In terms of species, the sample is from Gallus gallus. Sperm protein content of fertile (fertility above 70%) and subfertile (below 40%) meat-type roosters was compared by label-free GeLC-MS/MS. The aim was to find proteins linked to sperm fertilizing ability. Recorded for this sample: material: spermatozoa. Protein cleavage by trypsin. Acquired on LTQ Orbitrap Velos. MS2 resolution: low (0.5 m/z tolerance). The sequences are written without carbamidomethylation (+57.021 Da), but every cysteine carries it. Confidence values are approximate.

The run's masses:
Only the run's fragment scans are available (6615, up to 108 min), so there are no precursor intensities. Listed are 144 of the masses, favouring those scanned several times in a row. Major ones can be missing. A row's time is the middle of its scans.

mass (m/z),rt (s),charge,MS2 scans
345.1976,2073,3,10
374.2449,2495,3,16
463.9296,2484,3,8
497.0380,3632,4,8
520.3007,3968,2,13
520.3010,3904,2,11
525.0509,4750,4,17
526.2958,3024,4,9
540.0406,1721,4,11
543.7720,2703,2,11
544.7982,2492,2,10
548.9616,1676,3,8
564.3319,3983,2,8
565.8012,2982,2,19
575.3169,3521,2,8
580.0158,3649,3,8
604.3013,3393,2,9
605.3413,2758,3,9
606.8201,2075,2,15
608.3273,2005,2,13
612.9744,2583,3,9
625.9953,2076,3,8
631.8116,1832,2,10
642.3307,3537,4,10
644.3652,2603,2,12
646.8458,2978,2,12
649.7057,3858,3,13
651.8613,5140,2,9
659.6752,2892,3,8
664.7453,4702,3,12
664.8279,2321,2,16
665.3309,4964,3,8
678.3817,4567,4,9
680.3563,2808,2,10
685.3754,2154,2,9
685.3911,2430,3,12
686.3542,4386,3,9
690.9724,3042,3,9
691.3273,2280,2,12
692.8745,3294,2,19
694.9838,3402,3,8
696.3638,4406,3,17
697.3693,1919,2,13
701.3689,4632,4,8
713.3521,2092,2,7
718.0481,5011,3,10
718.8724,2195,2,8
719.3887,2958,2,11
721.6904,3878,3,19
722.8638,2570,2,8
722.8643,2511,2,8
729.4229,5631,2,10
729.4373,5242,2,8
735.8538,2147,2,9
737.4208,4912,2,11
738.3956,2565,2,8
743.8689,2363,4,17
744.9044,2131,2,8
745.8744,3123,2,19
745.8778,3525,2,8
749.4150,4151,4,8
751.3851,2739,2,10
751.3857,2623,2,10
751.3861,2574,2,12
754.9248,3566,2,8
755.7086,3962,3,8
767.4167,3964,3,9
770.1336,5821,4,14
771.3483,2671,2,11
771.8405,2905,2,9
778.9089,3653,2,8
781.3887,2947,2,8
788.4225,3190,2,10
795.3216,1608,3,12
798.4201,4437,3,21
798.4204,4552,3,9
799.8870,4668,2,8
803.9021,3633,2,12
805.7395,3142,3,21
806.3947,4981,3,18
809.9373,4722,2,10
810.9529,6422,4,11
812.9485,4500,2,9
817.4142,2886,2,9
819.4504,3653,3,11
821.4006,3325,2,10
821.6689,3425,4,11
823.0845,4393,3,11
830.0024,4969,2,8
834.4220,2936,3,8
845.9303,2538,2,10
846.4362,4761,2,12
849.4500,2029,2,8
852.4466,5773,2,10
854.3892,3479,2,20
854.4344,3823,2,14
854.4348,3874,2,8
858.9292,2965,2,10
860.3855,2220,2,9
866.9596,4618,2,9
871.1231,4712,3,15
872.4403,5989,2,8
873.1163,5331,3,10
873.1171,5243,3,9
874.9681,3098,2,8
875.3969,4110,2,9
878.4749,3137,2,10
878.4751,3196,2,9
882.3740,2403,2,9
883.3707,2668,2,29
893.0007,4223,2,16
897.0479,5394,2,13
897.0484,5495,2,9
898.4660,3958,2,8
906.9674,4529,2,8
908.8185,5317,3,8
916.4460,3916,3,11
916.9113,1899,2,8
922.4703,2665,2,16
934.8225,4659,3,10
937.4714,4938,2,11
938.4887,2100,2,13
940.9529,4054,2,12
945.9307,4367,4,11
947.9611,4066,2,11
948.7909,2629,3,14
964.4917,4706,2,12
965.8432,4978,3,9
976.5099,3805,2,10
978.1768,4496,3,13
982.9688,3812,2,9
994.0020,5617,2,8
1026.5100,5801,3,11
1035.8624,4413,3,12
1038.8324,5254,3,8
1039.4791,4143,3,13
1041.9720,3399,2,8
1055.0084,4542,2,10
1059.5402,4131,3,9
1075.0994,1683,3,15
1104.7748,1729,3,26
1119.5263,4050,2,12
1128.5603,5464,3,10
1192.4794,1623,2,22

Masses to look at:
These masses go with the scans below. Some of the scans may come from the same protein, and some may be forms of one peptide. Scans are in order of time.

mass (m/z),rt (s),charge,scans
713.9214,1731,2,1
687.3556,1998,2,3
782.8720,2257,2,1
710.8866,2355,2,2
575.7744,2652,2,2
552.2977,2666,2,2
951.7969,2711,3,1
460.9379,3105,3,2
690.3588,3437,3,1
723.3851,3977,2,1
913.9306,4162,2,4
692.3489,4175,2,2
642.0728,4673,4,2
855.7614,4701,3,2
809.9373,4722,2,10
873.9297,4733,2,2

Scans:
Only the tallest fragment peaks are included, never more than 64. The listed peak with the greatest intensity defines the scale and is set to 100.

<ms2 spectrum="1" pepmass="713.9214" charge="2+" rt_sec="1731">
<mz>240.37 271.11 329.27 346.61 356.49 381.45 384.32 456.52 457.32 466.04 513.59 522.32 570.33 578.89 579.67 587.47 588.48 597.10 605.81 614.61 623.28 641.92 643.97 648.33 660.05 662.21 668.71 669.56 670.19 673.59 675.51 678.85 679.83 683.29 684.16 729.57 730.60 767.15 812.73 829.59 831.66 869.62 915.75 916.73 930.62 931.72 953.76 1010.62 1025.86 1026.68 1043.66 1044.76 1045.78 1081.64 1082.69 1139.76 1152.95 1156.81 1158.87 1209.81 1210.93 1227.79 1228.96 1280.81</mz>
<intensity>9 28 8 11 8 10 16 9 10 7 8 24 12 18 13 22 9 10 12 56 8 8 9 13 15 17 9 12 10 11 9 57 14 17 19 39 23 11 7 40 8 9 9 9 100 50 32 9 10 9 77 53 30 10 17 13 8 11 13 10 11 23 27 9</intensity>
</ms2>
Top hit: AQAILTNKLQQAK
Chance of being right: 99%
Competing matches: none
Annotated peaks: b3 at 271.11, y3-NH3 at 329.27, b4 at 384.32, y4-NH3 at 457.32, y8^2 at 466.04, y9-H2O^2 at 513.59, y10^2 at 578.89, y5 at 587.47, y5 13C at 588.48, y11^2 at 614.61, y12^2 at 678.85, y7 at 829.59, y8 at 930.62, y8 13C at 931.72, b9 at 953.76, y9 at 1043.66, y9 13C at 1044.76, b10 at 1081.64, y10-NH3 at 1139.76, y10 at 1156.81, b11 at 1209.81, y11 at 1227.79, b12 at 1280.81

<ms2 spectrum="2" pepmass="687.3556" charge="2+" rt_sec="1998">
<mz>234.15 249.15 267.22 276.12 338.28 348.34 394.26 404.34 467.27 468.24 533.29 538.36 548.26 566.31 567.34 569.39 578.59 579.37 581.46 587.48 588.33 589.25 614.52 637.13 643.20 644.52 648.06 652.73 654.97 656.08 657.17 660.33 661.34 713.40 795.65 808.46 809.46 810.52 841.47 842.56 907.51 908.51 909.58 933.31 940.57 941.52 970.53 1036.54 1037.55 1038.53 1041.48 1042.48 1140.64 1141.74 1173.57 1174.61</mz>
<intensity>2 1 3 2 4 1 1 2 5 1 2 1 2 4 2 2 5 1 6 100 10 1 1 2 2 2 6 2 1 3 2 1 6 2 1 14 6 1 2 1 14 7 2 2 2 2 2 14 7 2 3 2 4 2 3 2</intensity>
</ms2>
Top hit: TVHEVFQEAVSK
Chance of being right: 99%
Competing matches: none
Annotated peaks: b3 at 338.28, b4 at 467.27, b4 13C at 468.24, b5 at 566.31, b5 13C at 567.34, y10^2 at 587.48, y6 at 661.34, b6 at 713.40, y7 at 808.46, y7 13C at 809.46, b7 at 841.47, b7 13C at 842.56, y8 at 907.51, y8 13C at 908.51, b8 at 970.53, y9 at 1036.54, y9 13C at 1037.55, b9 at 1041.48, b9 13C at 1042.48, b10 at 1140.64, b10 13C at 1141.74, y10 at 1173.57, y10 13C at 1174.61

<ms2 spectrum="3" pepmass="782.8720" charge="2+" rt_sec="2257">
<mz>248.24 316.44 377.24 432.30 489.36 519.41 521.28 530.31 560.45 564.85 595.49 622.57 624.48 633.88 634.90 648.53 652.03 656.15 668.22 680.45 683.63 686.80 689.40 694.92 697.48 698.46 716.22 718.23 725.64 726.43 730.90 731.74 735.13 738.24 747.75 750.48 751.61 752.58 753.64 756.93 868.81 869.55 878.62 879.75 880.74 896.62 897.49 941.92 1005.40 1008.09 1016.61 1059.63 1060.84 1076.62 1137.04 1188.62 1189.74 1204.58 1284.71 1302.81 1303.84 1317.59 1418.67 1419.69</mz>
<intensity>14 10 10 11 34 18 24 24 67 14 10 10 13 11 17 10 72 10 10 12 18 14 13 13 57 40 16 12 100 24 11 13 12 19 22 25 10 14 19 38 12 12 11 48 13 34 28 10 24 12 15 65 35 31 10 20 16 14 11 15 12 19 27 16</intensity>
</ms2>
Top hit: DFNEYQAHAGAITK
Chance of being right: 99%
Competing matches: none
Annotated peaks: y2 at 248.24, b3 at 377.24, y4 at 432.30, y5 at 489.36, y6 at 560.45, y12^2 at 652.03, y7-NH3 at 680.45, y7 at 697.48, y13^2 at 725.64, y8-H2O at 750.48, y8-H2O 13C at 751.61, y9 at 896.62, b8 at 1005.40, y10 at 1059.63, b9 at 1076.62, y11 at 1188.62, y11 13C at 1189.74, b11 at 1204.58, y12-H2O at 1284.71, y12 at 1302.81, y12 13C at 1303.84, b12 at 1317.59, b13 at 1418.67, b13 13C at 1419.69

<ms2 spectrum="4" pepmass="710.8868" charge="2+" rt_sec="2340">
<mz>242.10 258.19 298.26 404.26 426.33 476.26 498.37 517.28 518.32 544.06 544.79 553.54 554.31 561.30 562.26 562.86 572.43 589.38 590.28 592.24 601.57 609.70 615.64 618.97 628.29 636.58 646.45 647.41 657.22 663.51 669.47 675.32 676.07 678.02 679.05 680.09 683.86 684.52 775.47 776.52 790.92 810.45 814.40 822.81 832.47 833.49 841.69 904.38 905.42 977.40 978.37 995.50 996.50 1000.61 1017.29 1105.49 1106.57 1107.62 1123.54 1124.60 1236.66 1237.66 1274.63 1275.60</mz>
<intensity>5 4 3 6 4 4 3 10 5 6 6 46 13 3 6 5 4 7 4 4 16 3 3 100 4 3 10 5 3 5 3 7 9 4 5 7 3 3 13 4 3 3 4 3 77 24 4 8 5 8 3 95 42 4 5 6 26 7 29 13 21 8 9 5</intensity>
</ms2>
Top hit: AIIQYGEELKEK
Chance of being right: 99%
Competing matches: none
Annotated peaks: y2-H2O at 258.19, b3 at 298.26, y3 at 404.26, b4 at 426.33, y8^2 at 498.37, y4 at 517.28, y9-H2O^2 at 553.54, a5 at 561.30, y9^2 at 562.26, b5-NH3 at 572.43, b5 at 589.38, y10^2 at 618.97, y5 or b6 at 646.45, y6 or b7 at 775.47, y7-H2O at 814.40, y7 at 832.47, y7 13C at 833.49, b8 at 904.38, b8 13C at 905.42, y8 at 995.50, y8 13C at 996.50, b9-NH3 at 1000.61, y9-H2O at 1105.49, y9-NH3 at 1106.57, y9-NH3 13C at 1107.62, y9 at 1123.54, y9 13C at 1124.60, y10 at 1236.66, y10 13C at 1237.66, b11 at 1274.63, b11 13C at 1275.60

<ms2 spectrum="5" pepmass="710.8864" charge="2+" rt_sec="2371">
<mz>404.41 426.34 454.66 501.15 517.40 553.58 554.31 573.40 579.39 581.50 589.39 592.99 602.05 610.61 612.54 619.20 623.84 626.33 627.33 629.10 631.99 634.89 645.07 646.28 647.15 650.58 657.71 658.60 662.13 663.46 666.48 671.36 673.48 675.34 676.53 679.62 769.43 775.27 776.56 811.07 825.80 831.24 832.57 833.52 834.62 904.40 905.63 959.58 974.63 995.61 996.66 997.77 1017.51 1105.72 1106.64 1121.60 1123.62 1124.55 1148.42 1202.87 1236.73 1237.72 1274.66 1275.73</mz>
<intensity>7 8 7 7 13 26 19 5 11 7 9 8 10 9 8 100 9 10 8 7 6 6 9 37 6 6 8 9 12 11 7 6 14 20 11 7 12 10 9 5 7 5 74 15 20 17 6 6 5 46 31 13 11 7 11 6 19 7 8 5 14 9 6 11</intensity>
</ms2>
Same precursor as scan 4. The peaks in common include scan 4's b11, y3, y4, y7, y8, y9, y10 and y10^2.
Top hit: AIIQYGEELKEK
Chance of being right: 99%
Competing matches: none
Annotated peaks: y3 at 404.41, b4 at 426.34, y4 at 517.40, b5 at 589.39, y10^2 at 619.20, y5 or b6 at 646.28, y11^2 at 675.34, y6 or b7 at 775.27, y7 at 832.57, y7 13C at 833.52, b8 at 904.40, y8 at 995.61, y8 13C at 996.66, b9 at 1017.51, y9 at 1123.62, y9 13C at 1124.55, y10 at 1236.73, y10 13C at 1237.72, b11 at 1274.66

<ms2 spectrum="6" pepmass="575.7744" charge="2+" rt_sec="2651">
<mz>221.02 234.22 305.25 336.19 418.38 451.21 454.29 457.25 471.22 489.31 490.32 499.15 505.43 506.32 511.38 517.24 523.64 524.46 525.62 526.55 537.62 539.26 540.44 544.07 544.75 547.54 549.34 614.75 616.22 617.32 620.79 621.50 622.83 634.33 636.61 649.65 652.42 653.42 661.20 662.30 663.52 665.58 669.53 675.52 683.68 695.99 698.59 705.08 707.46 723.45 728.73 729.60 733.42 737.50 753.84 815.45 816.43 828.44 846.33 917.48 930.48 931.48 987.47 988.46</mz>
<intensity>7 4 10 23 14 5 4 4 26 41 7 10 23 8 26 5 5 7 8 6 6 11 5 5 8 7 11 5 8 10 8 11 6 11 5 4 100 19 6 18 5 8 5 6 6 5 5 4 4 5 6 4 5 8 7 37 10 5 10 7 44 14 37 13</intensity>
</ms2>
Top hit: YGDYYALASK
Chance of being right: 99%
Competing matches: none
Annotated peaks: b2 at 221.02, y2 at 234.22, y3 at 305.25, b3 at 336.19, y4 at 418.38, a4 at 471.22, y5 at 489.31, y5 13C at 490.32, b4 at 499.15, y6-H2O at 634.33, y6 at 652.42, y6 13C at 653.42, b5 at 662.30, b6 at 733.42, y7 at 815.45, y7 13C at 816.43, b7-H2O at 828.44, b7 at 846.33, b8 at 917.48, y8 at 930.48, y8 13C at 931.48, y9 at 987.47, y9 13C at 988.46

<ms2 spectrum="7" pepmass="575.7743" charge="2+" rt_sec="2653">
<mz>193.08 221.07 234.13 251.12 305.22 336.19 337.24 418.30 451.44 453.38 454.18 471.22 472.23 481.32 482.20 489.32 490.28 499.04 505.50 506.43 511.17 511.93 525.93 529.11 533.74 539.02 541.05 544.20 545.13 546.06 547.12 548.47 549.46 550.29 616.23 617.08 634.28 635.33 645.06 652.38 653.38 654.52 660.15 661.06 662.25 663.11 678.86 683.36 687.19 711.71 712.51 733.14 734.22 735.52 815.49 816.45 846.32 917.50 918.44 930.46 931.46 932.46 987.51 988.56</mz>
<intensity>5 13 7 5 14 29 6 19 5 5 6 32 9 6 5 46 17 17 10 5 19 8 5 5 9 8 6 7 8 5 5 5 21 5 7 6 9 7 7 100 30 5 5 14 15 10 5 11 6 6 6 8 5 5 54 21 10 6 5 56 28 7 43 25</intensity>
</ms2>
Same precursor as scan 6 and at about the same time. Recurring here: scan 6's y2, y3, y4, y5, y6, y7, y8 and y9.
Top hit: YGDYYALASK
Chance of being right: 99%
Competing matches: none
Annotated peaks: a2 at 193.08, b2 at 221.07, y2 at 234.13, y3 at 305.22, b3 at 336.19, y4 at 418.30, a4 at 471.22, b4-H2O at 481.32, y5 at 489.32, y5 13C at 490.28, a5 or y6-H2O at 634.28, y6 at 652.38, y6 13C at 653.38, b5 at 662.25, y7 at 815.49, y7 13C at 816.45, b7 at 846.32, b8 at 917.50, y8 at 930.46, y8 13C at 931.46, y9 at 987.51, y9 13C at 988.56

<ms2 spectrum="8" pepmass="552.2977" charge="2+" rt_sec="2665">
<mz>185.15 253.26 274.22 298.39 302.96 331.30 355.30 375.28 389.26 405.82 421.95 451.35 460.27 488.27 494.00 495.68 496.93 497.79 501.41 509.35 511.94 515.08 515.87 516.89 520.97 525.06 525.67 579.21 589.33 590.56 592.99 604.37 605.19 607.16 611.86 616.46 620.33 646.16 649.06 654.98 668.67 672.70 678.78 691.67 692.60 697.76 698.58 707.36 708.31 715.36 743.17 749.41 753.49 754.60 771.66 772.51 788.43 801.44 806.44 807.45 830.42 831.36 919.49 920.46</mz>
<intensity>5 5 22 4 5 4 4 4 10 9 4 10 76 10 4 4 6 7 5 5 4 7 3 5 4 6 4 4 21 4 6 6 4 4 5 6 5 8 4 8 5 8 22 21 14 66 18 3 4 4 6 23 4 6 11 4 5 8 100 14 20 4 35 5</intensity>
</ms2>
Top hit: ALIGCTVDVR
Chance of being right: 99%
Competing matches: none
Annotated peaks: b2 at 185.15, y2 at 274.22, b4 at 355.30, y3 at 389.26, y8-H2O^2 at 451.35, y8^2 at 460.27, y4 at 488.27, y5 at 589.33, b6 at 616.46, b7 at 715.36, y6 at 749.41, y7-H2O at 788.43, y7 at 806.44, y7 13C at 807.45, b8 at 830.42, b8 13C at 831.36, y8 at 919.49, y8 13C at 920.46

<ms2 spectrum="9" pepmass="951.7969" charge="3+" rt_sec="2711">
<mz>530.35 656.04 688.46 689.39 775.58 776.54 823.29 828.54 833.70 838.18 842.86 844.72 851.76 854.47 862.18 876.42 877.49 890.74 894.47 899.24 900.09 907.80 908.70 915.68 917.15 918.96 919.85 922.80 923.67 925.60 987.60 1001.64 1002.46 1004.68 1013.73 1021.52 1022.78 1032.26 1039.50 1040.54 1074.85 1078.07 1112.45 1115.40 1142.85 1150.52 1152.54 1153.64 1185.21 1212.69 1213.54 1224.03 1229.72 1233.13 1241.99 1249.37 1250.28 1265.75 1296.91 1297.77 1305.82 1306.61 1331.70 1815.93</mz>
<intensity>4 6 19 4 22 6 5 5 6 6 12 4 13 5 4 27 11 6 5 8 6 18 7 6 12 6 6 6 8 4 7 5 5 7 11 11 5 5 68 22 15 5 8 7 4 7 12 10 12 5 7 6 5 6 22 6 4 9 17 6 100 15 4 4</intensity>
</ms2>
Top hit: EIIESQKPNQCCTLIYTSGTTGQPK
Chance of being right: 99%
Competing matches: none
Annotated peaks: y5 at 530.35, y7 at 688.46, y7 13C at 689.39, y8 at 775.58, y8 13C at 776.54, b7 at 828.54, b14-NH3^2 or b14-H2O^2 at 842.86, b14^2 at 851.76, y9 at 876.42, y9 13C at 877.49, y16^2 or b15^2 at 907.80, b8 at 925.60, y18^2 at 1013.73, b9-H2O or y10-H2O at 1021.52, y10 or b9 at 1039.50, b18-H2O^2 or b18-NH3^2 at 1074.85, b19^2 at 1112.45, b10-NH3 at 1150.52, y11 at 1152.54, y11 13C at 1153.64, y21^2 at 1185.21, b22^2 at 1241.99, y12 at 1265.75, b23^2 at 1305.82

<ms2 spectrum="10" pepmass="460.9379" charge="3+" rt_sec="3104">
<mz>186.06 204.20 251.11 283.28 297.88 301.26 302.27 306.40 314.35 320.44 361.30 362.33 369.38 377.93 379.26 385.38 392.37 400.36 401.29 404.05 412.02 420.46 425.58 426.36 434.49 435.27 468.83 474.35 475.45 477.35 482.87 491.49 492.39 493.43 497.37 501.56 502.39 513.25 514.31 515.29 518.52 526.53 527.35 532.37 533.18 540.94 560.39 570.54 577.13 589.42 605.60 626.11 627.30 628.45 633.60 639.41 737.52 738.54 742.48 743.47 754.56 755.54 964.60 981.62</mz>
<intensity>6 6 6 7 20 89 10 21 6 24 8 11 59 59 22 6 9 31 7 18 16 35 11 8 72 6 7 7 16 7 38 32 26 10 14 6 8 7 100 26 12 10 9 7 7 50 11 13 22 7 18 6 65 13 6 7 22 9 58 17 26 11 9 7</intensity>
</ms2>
Top hit: KIHLFDINVPGK
Chance of being right: 99%
Competing matches: none
Annotated peaks: y2 at 204.20, y3-H2O at 283.28, y3 at 301.26, y6^2 at 314.35, b5^2 at 320.44, b3-H2O at 361.30, b3-NH3 at 362.33, b6^2 at 377.93, b3 at 379.26, y4 at 400.36, y4 13C at 401.29, b7^2 at 434.49, b4-H2O at 474.35, b4-NH3 at 475.45, b8^2 at 491.49, y5-NH3 at 497.37, y5 at 514.31, y5 13C at 515.29, b9^2 at 540.94, y10^2 at 570.54, b10^2 at 589.42, y11^2 or y6 at 627.30, b5 at 639.41, y7 at 742.48, y7 13C at 743.47, b6 at 754.56, b6 13C at 755.54, b8-NH3 at 964.60, b8 at 981.62

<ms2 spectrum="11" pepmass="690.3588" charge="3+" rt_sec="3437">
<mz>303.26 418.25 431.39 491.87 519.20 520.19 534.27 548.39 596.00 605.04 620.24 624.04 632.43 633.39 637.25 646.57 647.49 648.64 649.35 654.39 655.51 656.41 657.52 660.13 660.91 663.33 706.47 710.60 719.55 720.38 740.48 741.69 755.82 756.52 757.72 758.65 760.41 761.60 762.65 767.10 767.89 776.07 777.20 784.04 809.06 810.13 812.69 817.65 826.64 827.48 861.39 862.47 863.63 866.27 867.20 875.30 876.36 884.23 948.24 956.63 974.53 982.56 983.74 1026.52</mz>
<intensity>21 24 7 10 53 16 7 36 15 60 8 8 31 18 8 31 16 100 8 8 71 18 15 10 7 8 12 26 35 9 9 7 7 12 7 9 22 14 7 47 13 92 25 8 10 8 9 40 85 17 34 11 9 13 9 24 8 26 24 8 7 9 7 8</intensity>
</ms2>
Top hit: QTRPDASPELLTQLTDQR
Chance of being right: 99%
Competing matches: none
Annotated peaks: y2 at 303.26, y3 at 418.25, y7^2 at 431.39, b9^2 at 491.87, y4 at 519.20, y4 13C at 520.19, b10^2 at 548.39, b11-H2O^2 at 596.00, b11^2 at 605.04, y5 at 632.43, b12-H2O^2 at 646.57, b12^2 at 655.51, b13-H2O^2 at 710.60, b13^2 at 719.55, b7 at 756.52, y6 at 760.41, y6 13C at 761.60, b14-H2O^2 at 767.10, b14^2 at 776.07, b15-H2O^2 at 817.65, b15^2 at 826.64, y7 at 861.39, y7 13C at 862.47, b16^2 at 884.23, b17^2 at 948.24, y8-H2O at 956.63, y8 at 974.53, b9 at 982.56, b9 13C at 983.74

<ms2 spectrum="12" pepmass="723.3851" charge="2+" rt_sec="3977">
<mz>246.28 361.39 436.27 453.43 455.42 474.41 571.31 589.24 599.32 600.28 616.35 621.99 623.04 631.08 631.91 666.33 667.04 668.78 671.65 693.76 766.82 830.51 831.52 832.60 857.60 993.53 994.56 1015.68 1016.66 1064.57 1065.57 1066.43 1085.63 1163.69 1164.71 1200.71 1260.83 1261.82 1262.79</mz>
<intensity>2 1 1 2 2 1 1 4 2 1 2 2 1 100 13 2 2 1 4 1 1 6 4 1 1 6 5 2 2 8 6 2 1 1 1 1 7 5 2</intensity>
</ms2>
Top hit: NAPVAYLQDLDVK
Chance of being right: 99%
Competing matches: none
Annotated peaks: y2 at 246.28, b5-NH3 at 436.27, y5 at 589.24, b6 at 616.35, y11^2 at 631.08, y12^2 at 666.33, y7 at 830.51, y7 13C at 831.52, y8 at 993.53, y9 at 1064.57, y9 13C at 1065.57, b10 at 1085.63, y11 at 1260.83, y11 13C at 1261.82

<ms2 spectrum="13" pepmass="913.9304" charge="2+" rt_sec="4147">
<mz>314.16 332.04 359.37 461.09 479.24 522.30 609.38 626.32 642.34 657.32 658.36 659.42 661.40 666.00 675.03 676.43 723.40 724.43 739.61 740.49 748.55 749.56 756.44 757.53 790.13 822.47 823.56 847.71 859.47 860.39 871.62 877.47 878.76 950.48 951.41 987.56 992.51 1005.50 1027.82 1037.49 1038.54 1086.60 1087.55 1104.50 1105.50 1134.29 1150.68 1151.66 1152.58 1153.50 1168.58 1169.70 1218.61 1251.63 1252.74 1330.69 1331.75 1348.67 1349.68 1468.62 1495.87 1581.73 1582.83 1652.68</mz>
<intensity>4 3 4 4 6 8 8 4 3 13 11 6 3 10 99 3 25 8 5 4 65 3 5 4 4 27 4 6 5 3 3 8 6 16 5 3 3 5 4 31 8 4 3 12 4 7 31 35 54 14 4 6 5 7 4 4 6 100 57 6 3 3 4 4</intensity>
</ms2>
Top hit: DSEFPVDSQVNSYLAR
Chance of being right: 99%
Competing matches: none
Annotated peaks: b3-H2O at 314.16, b3 at 332.04, y3 at 359.37, b4-H2O at 461.09, b4 at 479.24, y4 at 522.30, y5 at 609.38, y11^2 at 626.32, b6-H2O at 657.32, y12-H2O^2 at 666.00, y12^2 at 675.03, y6 at 723.40, y6 13C at 724.43, y13^2 at 748.55, y7 at 822.47, y7 13C at 823.56, b8-H2O at 859.47, b8 at 877.47, y8 at 950.48, y8 13C at 951.41, b9-H2O at 987.56, b9 at 1005.50, y9 at 1037.49, y9 13C at 1038.54, b10-H2O at 1086.60, b10 at 1104.50, b10 13C at 1105.50, y10 at 1152.58, y10 13C at 1153.50, b11 at 1218.61, y11 at 1251.63, y11 13C at 1252.74, y12-H2O at 1330.69, y12-NH3 at 1331.75, y12 at 1348.67, y12 13C at 1349.68, b13 at 1468.62, y13 at 1495.87, b14 at 1581.73, b14 13C at 1582.83, b15 at 1652.68

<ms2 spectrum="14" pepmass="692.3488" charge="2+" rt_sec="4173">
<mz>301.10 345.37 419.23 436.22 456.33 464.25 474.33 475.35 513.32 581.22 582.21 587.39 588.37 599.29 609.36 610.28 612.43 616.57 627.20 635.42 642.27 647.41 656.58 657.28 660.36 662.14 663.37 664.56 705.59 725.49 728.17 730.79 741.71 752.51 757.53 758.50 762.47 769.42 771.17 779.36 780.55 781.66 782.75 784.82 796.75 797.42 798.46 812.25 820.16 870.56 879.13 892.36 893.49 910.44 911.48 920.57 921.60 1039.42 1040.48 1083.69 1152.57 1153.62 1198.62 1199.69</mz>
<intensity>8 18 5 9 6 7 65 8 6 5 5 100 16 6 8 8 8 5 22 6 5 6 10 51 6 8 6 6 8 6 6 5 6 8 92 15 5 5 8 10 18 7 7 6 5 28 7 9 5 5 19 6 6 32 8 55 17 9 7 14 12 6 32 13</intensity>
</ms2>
Top hit: GQDYYAVLELGR
Chance of being right: 99%
Competing matches: none
Annotated peaks: b3 at 301.10, y3 at 345.37, a4 at 436.22, y4-H2O at 456.33, b4 at 464.25, y4 at 474.33, y4 13C at 475.35, y5 at 587.39, y5 13C at 588.37, a5 at 599.29, b5-H2O at 609.36, b5 at 627.20, y7 at 757.53, y7 13C at 758.50, a7 at 769.42, b7-H2O at 779.36, b7 at 797.42, b7 13C at 798.46, b8-H2O at 892.36, b8 at 910.44, b8 13C at 911.48, y8 at 920.57, y8 13C at 921.60, b9 at 1039.42, b9 13C at 1040.48, y9 at 1083.69, b10 at 1152.57, b10 13C at 1153.62, y10 at 1198.62, y10 13C at 1199.69

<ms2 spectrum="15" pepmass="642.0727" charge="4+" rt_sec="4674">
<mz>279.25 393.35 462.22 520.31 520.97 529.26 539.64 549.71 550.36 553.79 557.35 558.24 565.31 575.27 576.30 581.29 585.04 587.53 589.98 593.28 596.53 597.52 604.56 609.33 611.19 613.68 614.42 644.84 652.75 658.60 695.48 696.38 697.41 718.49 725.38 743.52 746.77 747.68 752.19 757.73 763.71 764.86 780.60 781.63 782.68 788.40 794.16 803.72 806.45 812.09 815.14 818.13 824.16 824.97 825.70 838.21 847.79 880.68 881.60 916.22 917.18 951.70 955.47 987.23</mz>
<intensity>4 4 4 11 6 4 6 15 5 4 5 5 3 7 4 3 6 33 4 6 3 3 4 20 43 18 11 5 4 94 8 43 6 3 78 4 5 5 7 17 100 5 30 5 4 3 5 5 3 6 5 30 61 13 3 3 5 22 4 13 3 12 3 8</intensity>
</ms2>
Top hit: GGYDSIAAAISGLTHITGHEGGEPVR
Chance of being right: 99%
Competing matches: none
Annotated peaks: y16^3 at 549.71, y5 at 557.35, b6-H2O at 575.27, y17^3 at 587.53, b6 at 593.28, y18^3 at 611.19, y6 at 614.42, y20^3 at 658.60, y13^2 at 695.48, y21^3 at 696.38, y22^3 or y7-H2O at 725.38, y23-H2O^3 or y23-NH3^3 at 757.73, y23^3 at 763.71, y15^2 at 780.60, b9-H2O at 788.40, b9 at 806.45, y24^3 at 818.13, y16^2 at 824.16, y17^2 at 880.68, y18^2 at 916.22, y19^2 at 951.70, y20^2 at 987.23

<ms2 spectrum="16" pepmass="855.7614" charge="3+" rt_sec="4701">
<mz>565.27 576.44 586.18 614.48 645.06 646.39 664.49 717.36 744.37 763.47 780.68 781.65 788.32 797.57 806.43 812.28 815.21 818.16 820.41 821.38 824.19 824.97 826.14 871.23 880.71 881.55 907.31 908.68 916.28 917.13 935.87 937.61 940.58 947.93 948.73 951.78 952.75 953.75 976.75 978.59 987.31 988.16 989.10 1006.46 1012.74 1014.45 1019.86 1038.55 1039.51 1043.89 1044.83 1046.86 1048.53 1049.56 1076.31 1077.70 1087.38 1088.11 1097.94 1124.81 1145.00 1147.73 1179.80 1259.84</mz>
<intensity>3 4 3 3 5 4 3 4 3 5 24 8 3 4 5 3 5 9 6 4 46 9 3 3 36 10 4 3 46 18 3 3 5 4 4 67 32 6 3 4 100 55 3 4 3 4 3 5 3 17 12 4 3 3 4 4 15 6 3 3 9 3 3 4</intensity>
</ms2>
Same neutral mass as scan 15, at another charge and at about the same time. The peaks in common include scan 15's b9, y6, y15^2, y16^2, y18^2, y19^2, y20^2 and y24^3.
Top hit: GGYDSIAAAISGLTHITGHEGGEPVR
Chance of being right: 99%
Competing matches: none
Annotated peaks: y6 at 614.48, b7 at 664.49, y15^2 at 780.68, b9 at 806.43, y24^3 at 818.16, y16^2 at 824.19, y17^2 or y8 at 880.71, y18^2 at 916.28, y9 at 937.61, y19^2 at 951.78, y20^2 at 987.31, b11 at 1006.46, y10 at 1038.55, y10 13C at 1039.51, y21^2 at 1043.89, y22^2 at 1087.38, y23^2 at 1145.00

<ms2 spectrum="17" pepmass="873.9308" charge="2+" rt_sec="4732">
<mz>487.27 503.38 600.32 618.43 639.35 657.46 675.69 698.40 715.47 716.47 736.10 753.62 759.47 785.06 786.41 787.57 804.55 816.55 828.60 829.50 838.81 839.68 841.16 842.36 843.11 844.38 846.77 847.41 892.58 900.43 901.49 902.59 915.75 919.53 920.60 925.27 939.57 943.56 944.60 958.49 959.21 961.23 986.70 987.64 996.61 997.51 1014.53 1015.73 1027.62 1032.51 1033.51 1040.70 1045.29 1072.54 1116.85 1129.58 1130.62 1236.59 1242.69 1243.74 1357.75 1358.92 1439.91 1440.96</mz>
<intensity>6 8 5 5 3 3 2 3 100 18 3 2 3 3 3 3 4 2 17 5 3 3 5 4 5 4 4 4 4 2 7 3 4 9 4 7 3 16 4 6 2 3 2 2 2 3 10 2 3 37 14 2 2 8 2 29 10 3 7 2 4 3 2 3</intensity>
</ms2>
Top hit: EFLDLGEDIPDSQLR
Chance of being right: 99%
Competing matches: none
Annotated peaks: b4-H2O at 487.27, y4 at 503.38, b6-H2O at 657.46, y6-NH3 at 698.40, y6 at 715.47, y6 13C at 716.47, b7-H2O at 786.41, b7 at 804.55, y7 at 828.60, y7 13C at 829.50, b8-H2O at 901.49, b8-H2O 13C at 902.59, b8 at 919.53, b8 13C at 920.60, y8 at 943.56, y8 13C at 944.60, b9-H2O at 1014.53, b9-H2O 13C at 1015.73, b9 at 1032.51, b9 13C at 1033.51, y9 at 1072.54, y10 or b10 at 1129.58, y11 at 1242.69, y11 13C at 1243.74, y12 at 1357.75, y12 13C at 1358.92

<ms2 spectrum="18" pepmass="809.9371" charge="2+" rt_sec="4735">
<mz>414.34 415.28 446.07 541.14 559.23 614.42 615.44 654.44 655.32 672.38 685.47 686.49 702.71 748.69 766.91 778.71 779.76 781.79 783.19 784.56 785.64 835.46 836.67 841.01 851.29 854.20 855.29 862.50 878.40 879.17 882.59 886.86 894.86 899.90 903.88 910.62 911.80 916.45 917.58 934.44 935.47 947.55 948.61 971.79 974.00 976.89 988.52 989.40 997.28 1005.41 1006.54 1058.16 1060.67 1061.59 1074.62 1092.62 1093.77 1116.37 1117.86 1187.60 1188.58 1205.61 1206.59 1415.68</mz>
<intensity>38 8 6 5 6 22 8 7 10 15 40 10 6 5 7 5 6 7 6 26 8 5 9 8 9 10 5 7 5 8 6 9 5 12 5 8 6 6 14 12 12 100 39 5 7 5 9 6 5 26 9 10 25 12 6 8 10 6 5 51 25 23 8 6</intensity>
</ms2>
Top hit: TNDDLIYVASIPLGK
Chance of being right: 99%
Competing matches: none
Annotated peaks: y4 at 414.34, y4 13C at 415.28, b4 at 446.07, b5-H2O at 541.14, b5 at 559.23, y6 at 614.42, y6 13C at 615.44, b6-H2O at 654.44, b6-NH3 at 655.32, b6 at 672.38, y7 at 685.47, y7 13C at 686.49, y8 at 784.56, y8 13C at 785.64, b7 at 835.46, b8-H2O at 916.45, b8 at 934.44, y9 at 947.55, y9 13C at 948.61, b9-NH3 at 988.52, b9-NH3 13C at 989.40, b9 at 1005.41, b9 13C at 1006.54, y10 at 1060.67, y10 13C at 1061.59, b10-H2O at 1074.62, b10 at 1092.62, b11-H2O at 1187.60, b11 at 1205.61, b11 13C at 1206.59, b13 at 1415.68

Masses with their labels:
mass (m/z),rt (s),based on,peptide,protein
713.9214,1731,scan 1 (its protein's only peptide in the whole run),AQAILTNKLQQAK,TCTE3 (rests on one peptide)
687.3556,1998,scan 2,TVHEVFQEAVSK,ACSBG2
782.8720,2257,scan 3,DFNEYQAHAGAITK,CFAP57
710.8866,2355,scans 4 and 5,AIIQYGEELKEK,ACSBG2
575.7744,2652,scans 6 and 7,YGDYYALASK,ACSBG2
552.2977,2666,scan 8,ALIGCTVDVR,DNAJB13
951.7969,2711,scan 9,EIIESQKPNQCCTLIYTSGTTGQPK,ACSBG2
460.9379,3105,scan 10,KIHLFDINVPGK,NIT2
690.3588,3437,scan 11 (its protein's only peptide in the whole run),QTRPDASPELLTQLTDQR,Vitamin D-binding protein (A0A8V0XCT6) (rests on one peptide)
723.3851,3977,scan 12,NAPVAYLQDLDVK,TCTN2
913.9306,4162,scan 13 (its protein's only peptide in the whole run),DSEFPVDSQVNSYLAR,SPAG16 (rests on one peptide)
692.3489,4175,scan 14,GQDYYAVLELGR,DNAJB13
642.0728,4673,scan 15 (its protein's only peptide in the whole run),GGYDSIAAAISGLTHITGHEGGEPVR,SUGCT (rests on one peptide)
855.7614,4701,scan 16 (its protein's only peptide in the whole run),GGYDSIAAAISGLTHITGHEGGEPVR,SUGCT (rests on one peptide)
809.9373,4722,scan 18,TNDDLIYVASIPLGK,DNAJB13
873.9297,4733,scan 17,EFLDLGEDIPDSQLR,ACSBG2

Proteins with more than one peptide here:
- Scans 2, 4, 5, 6, 7, 9 and 17: 5 peptides of Long-chain-fatty-acid--CoA ligase ACSBG2 (ACSBG2, Q5ZKR7). These scans cover residues 102-123, 230-241 and 250-289 of its 763 residues.
- Scans 8, 14 and 18: 3 peptides of DnaJ homolog subfamily B member 13 (DNAJB13, E1C599). These scans cover residues 2-13 and 226-250 of its 316 residues.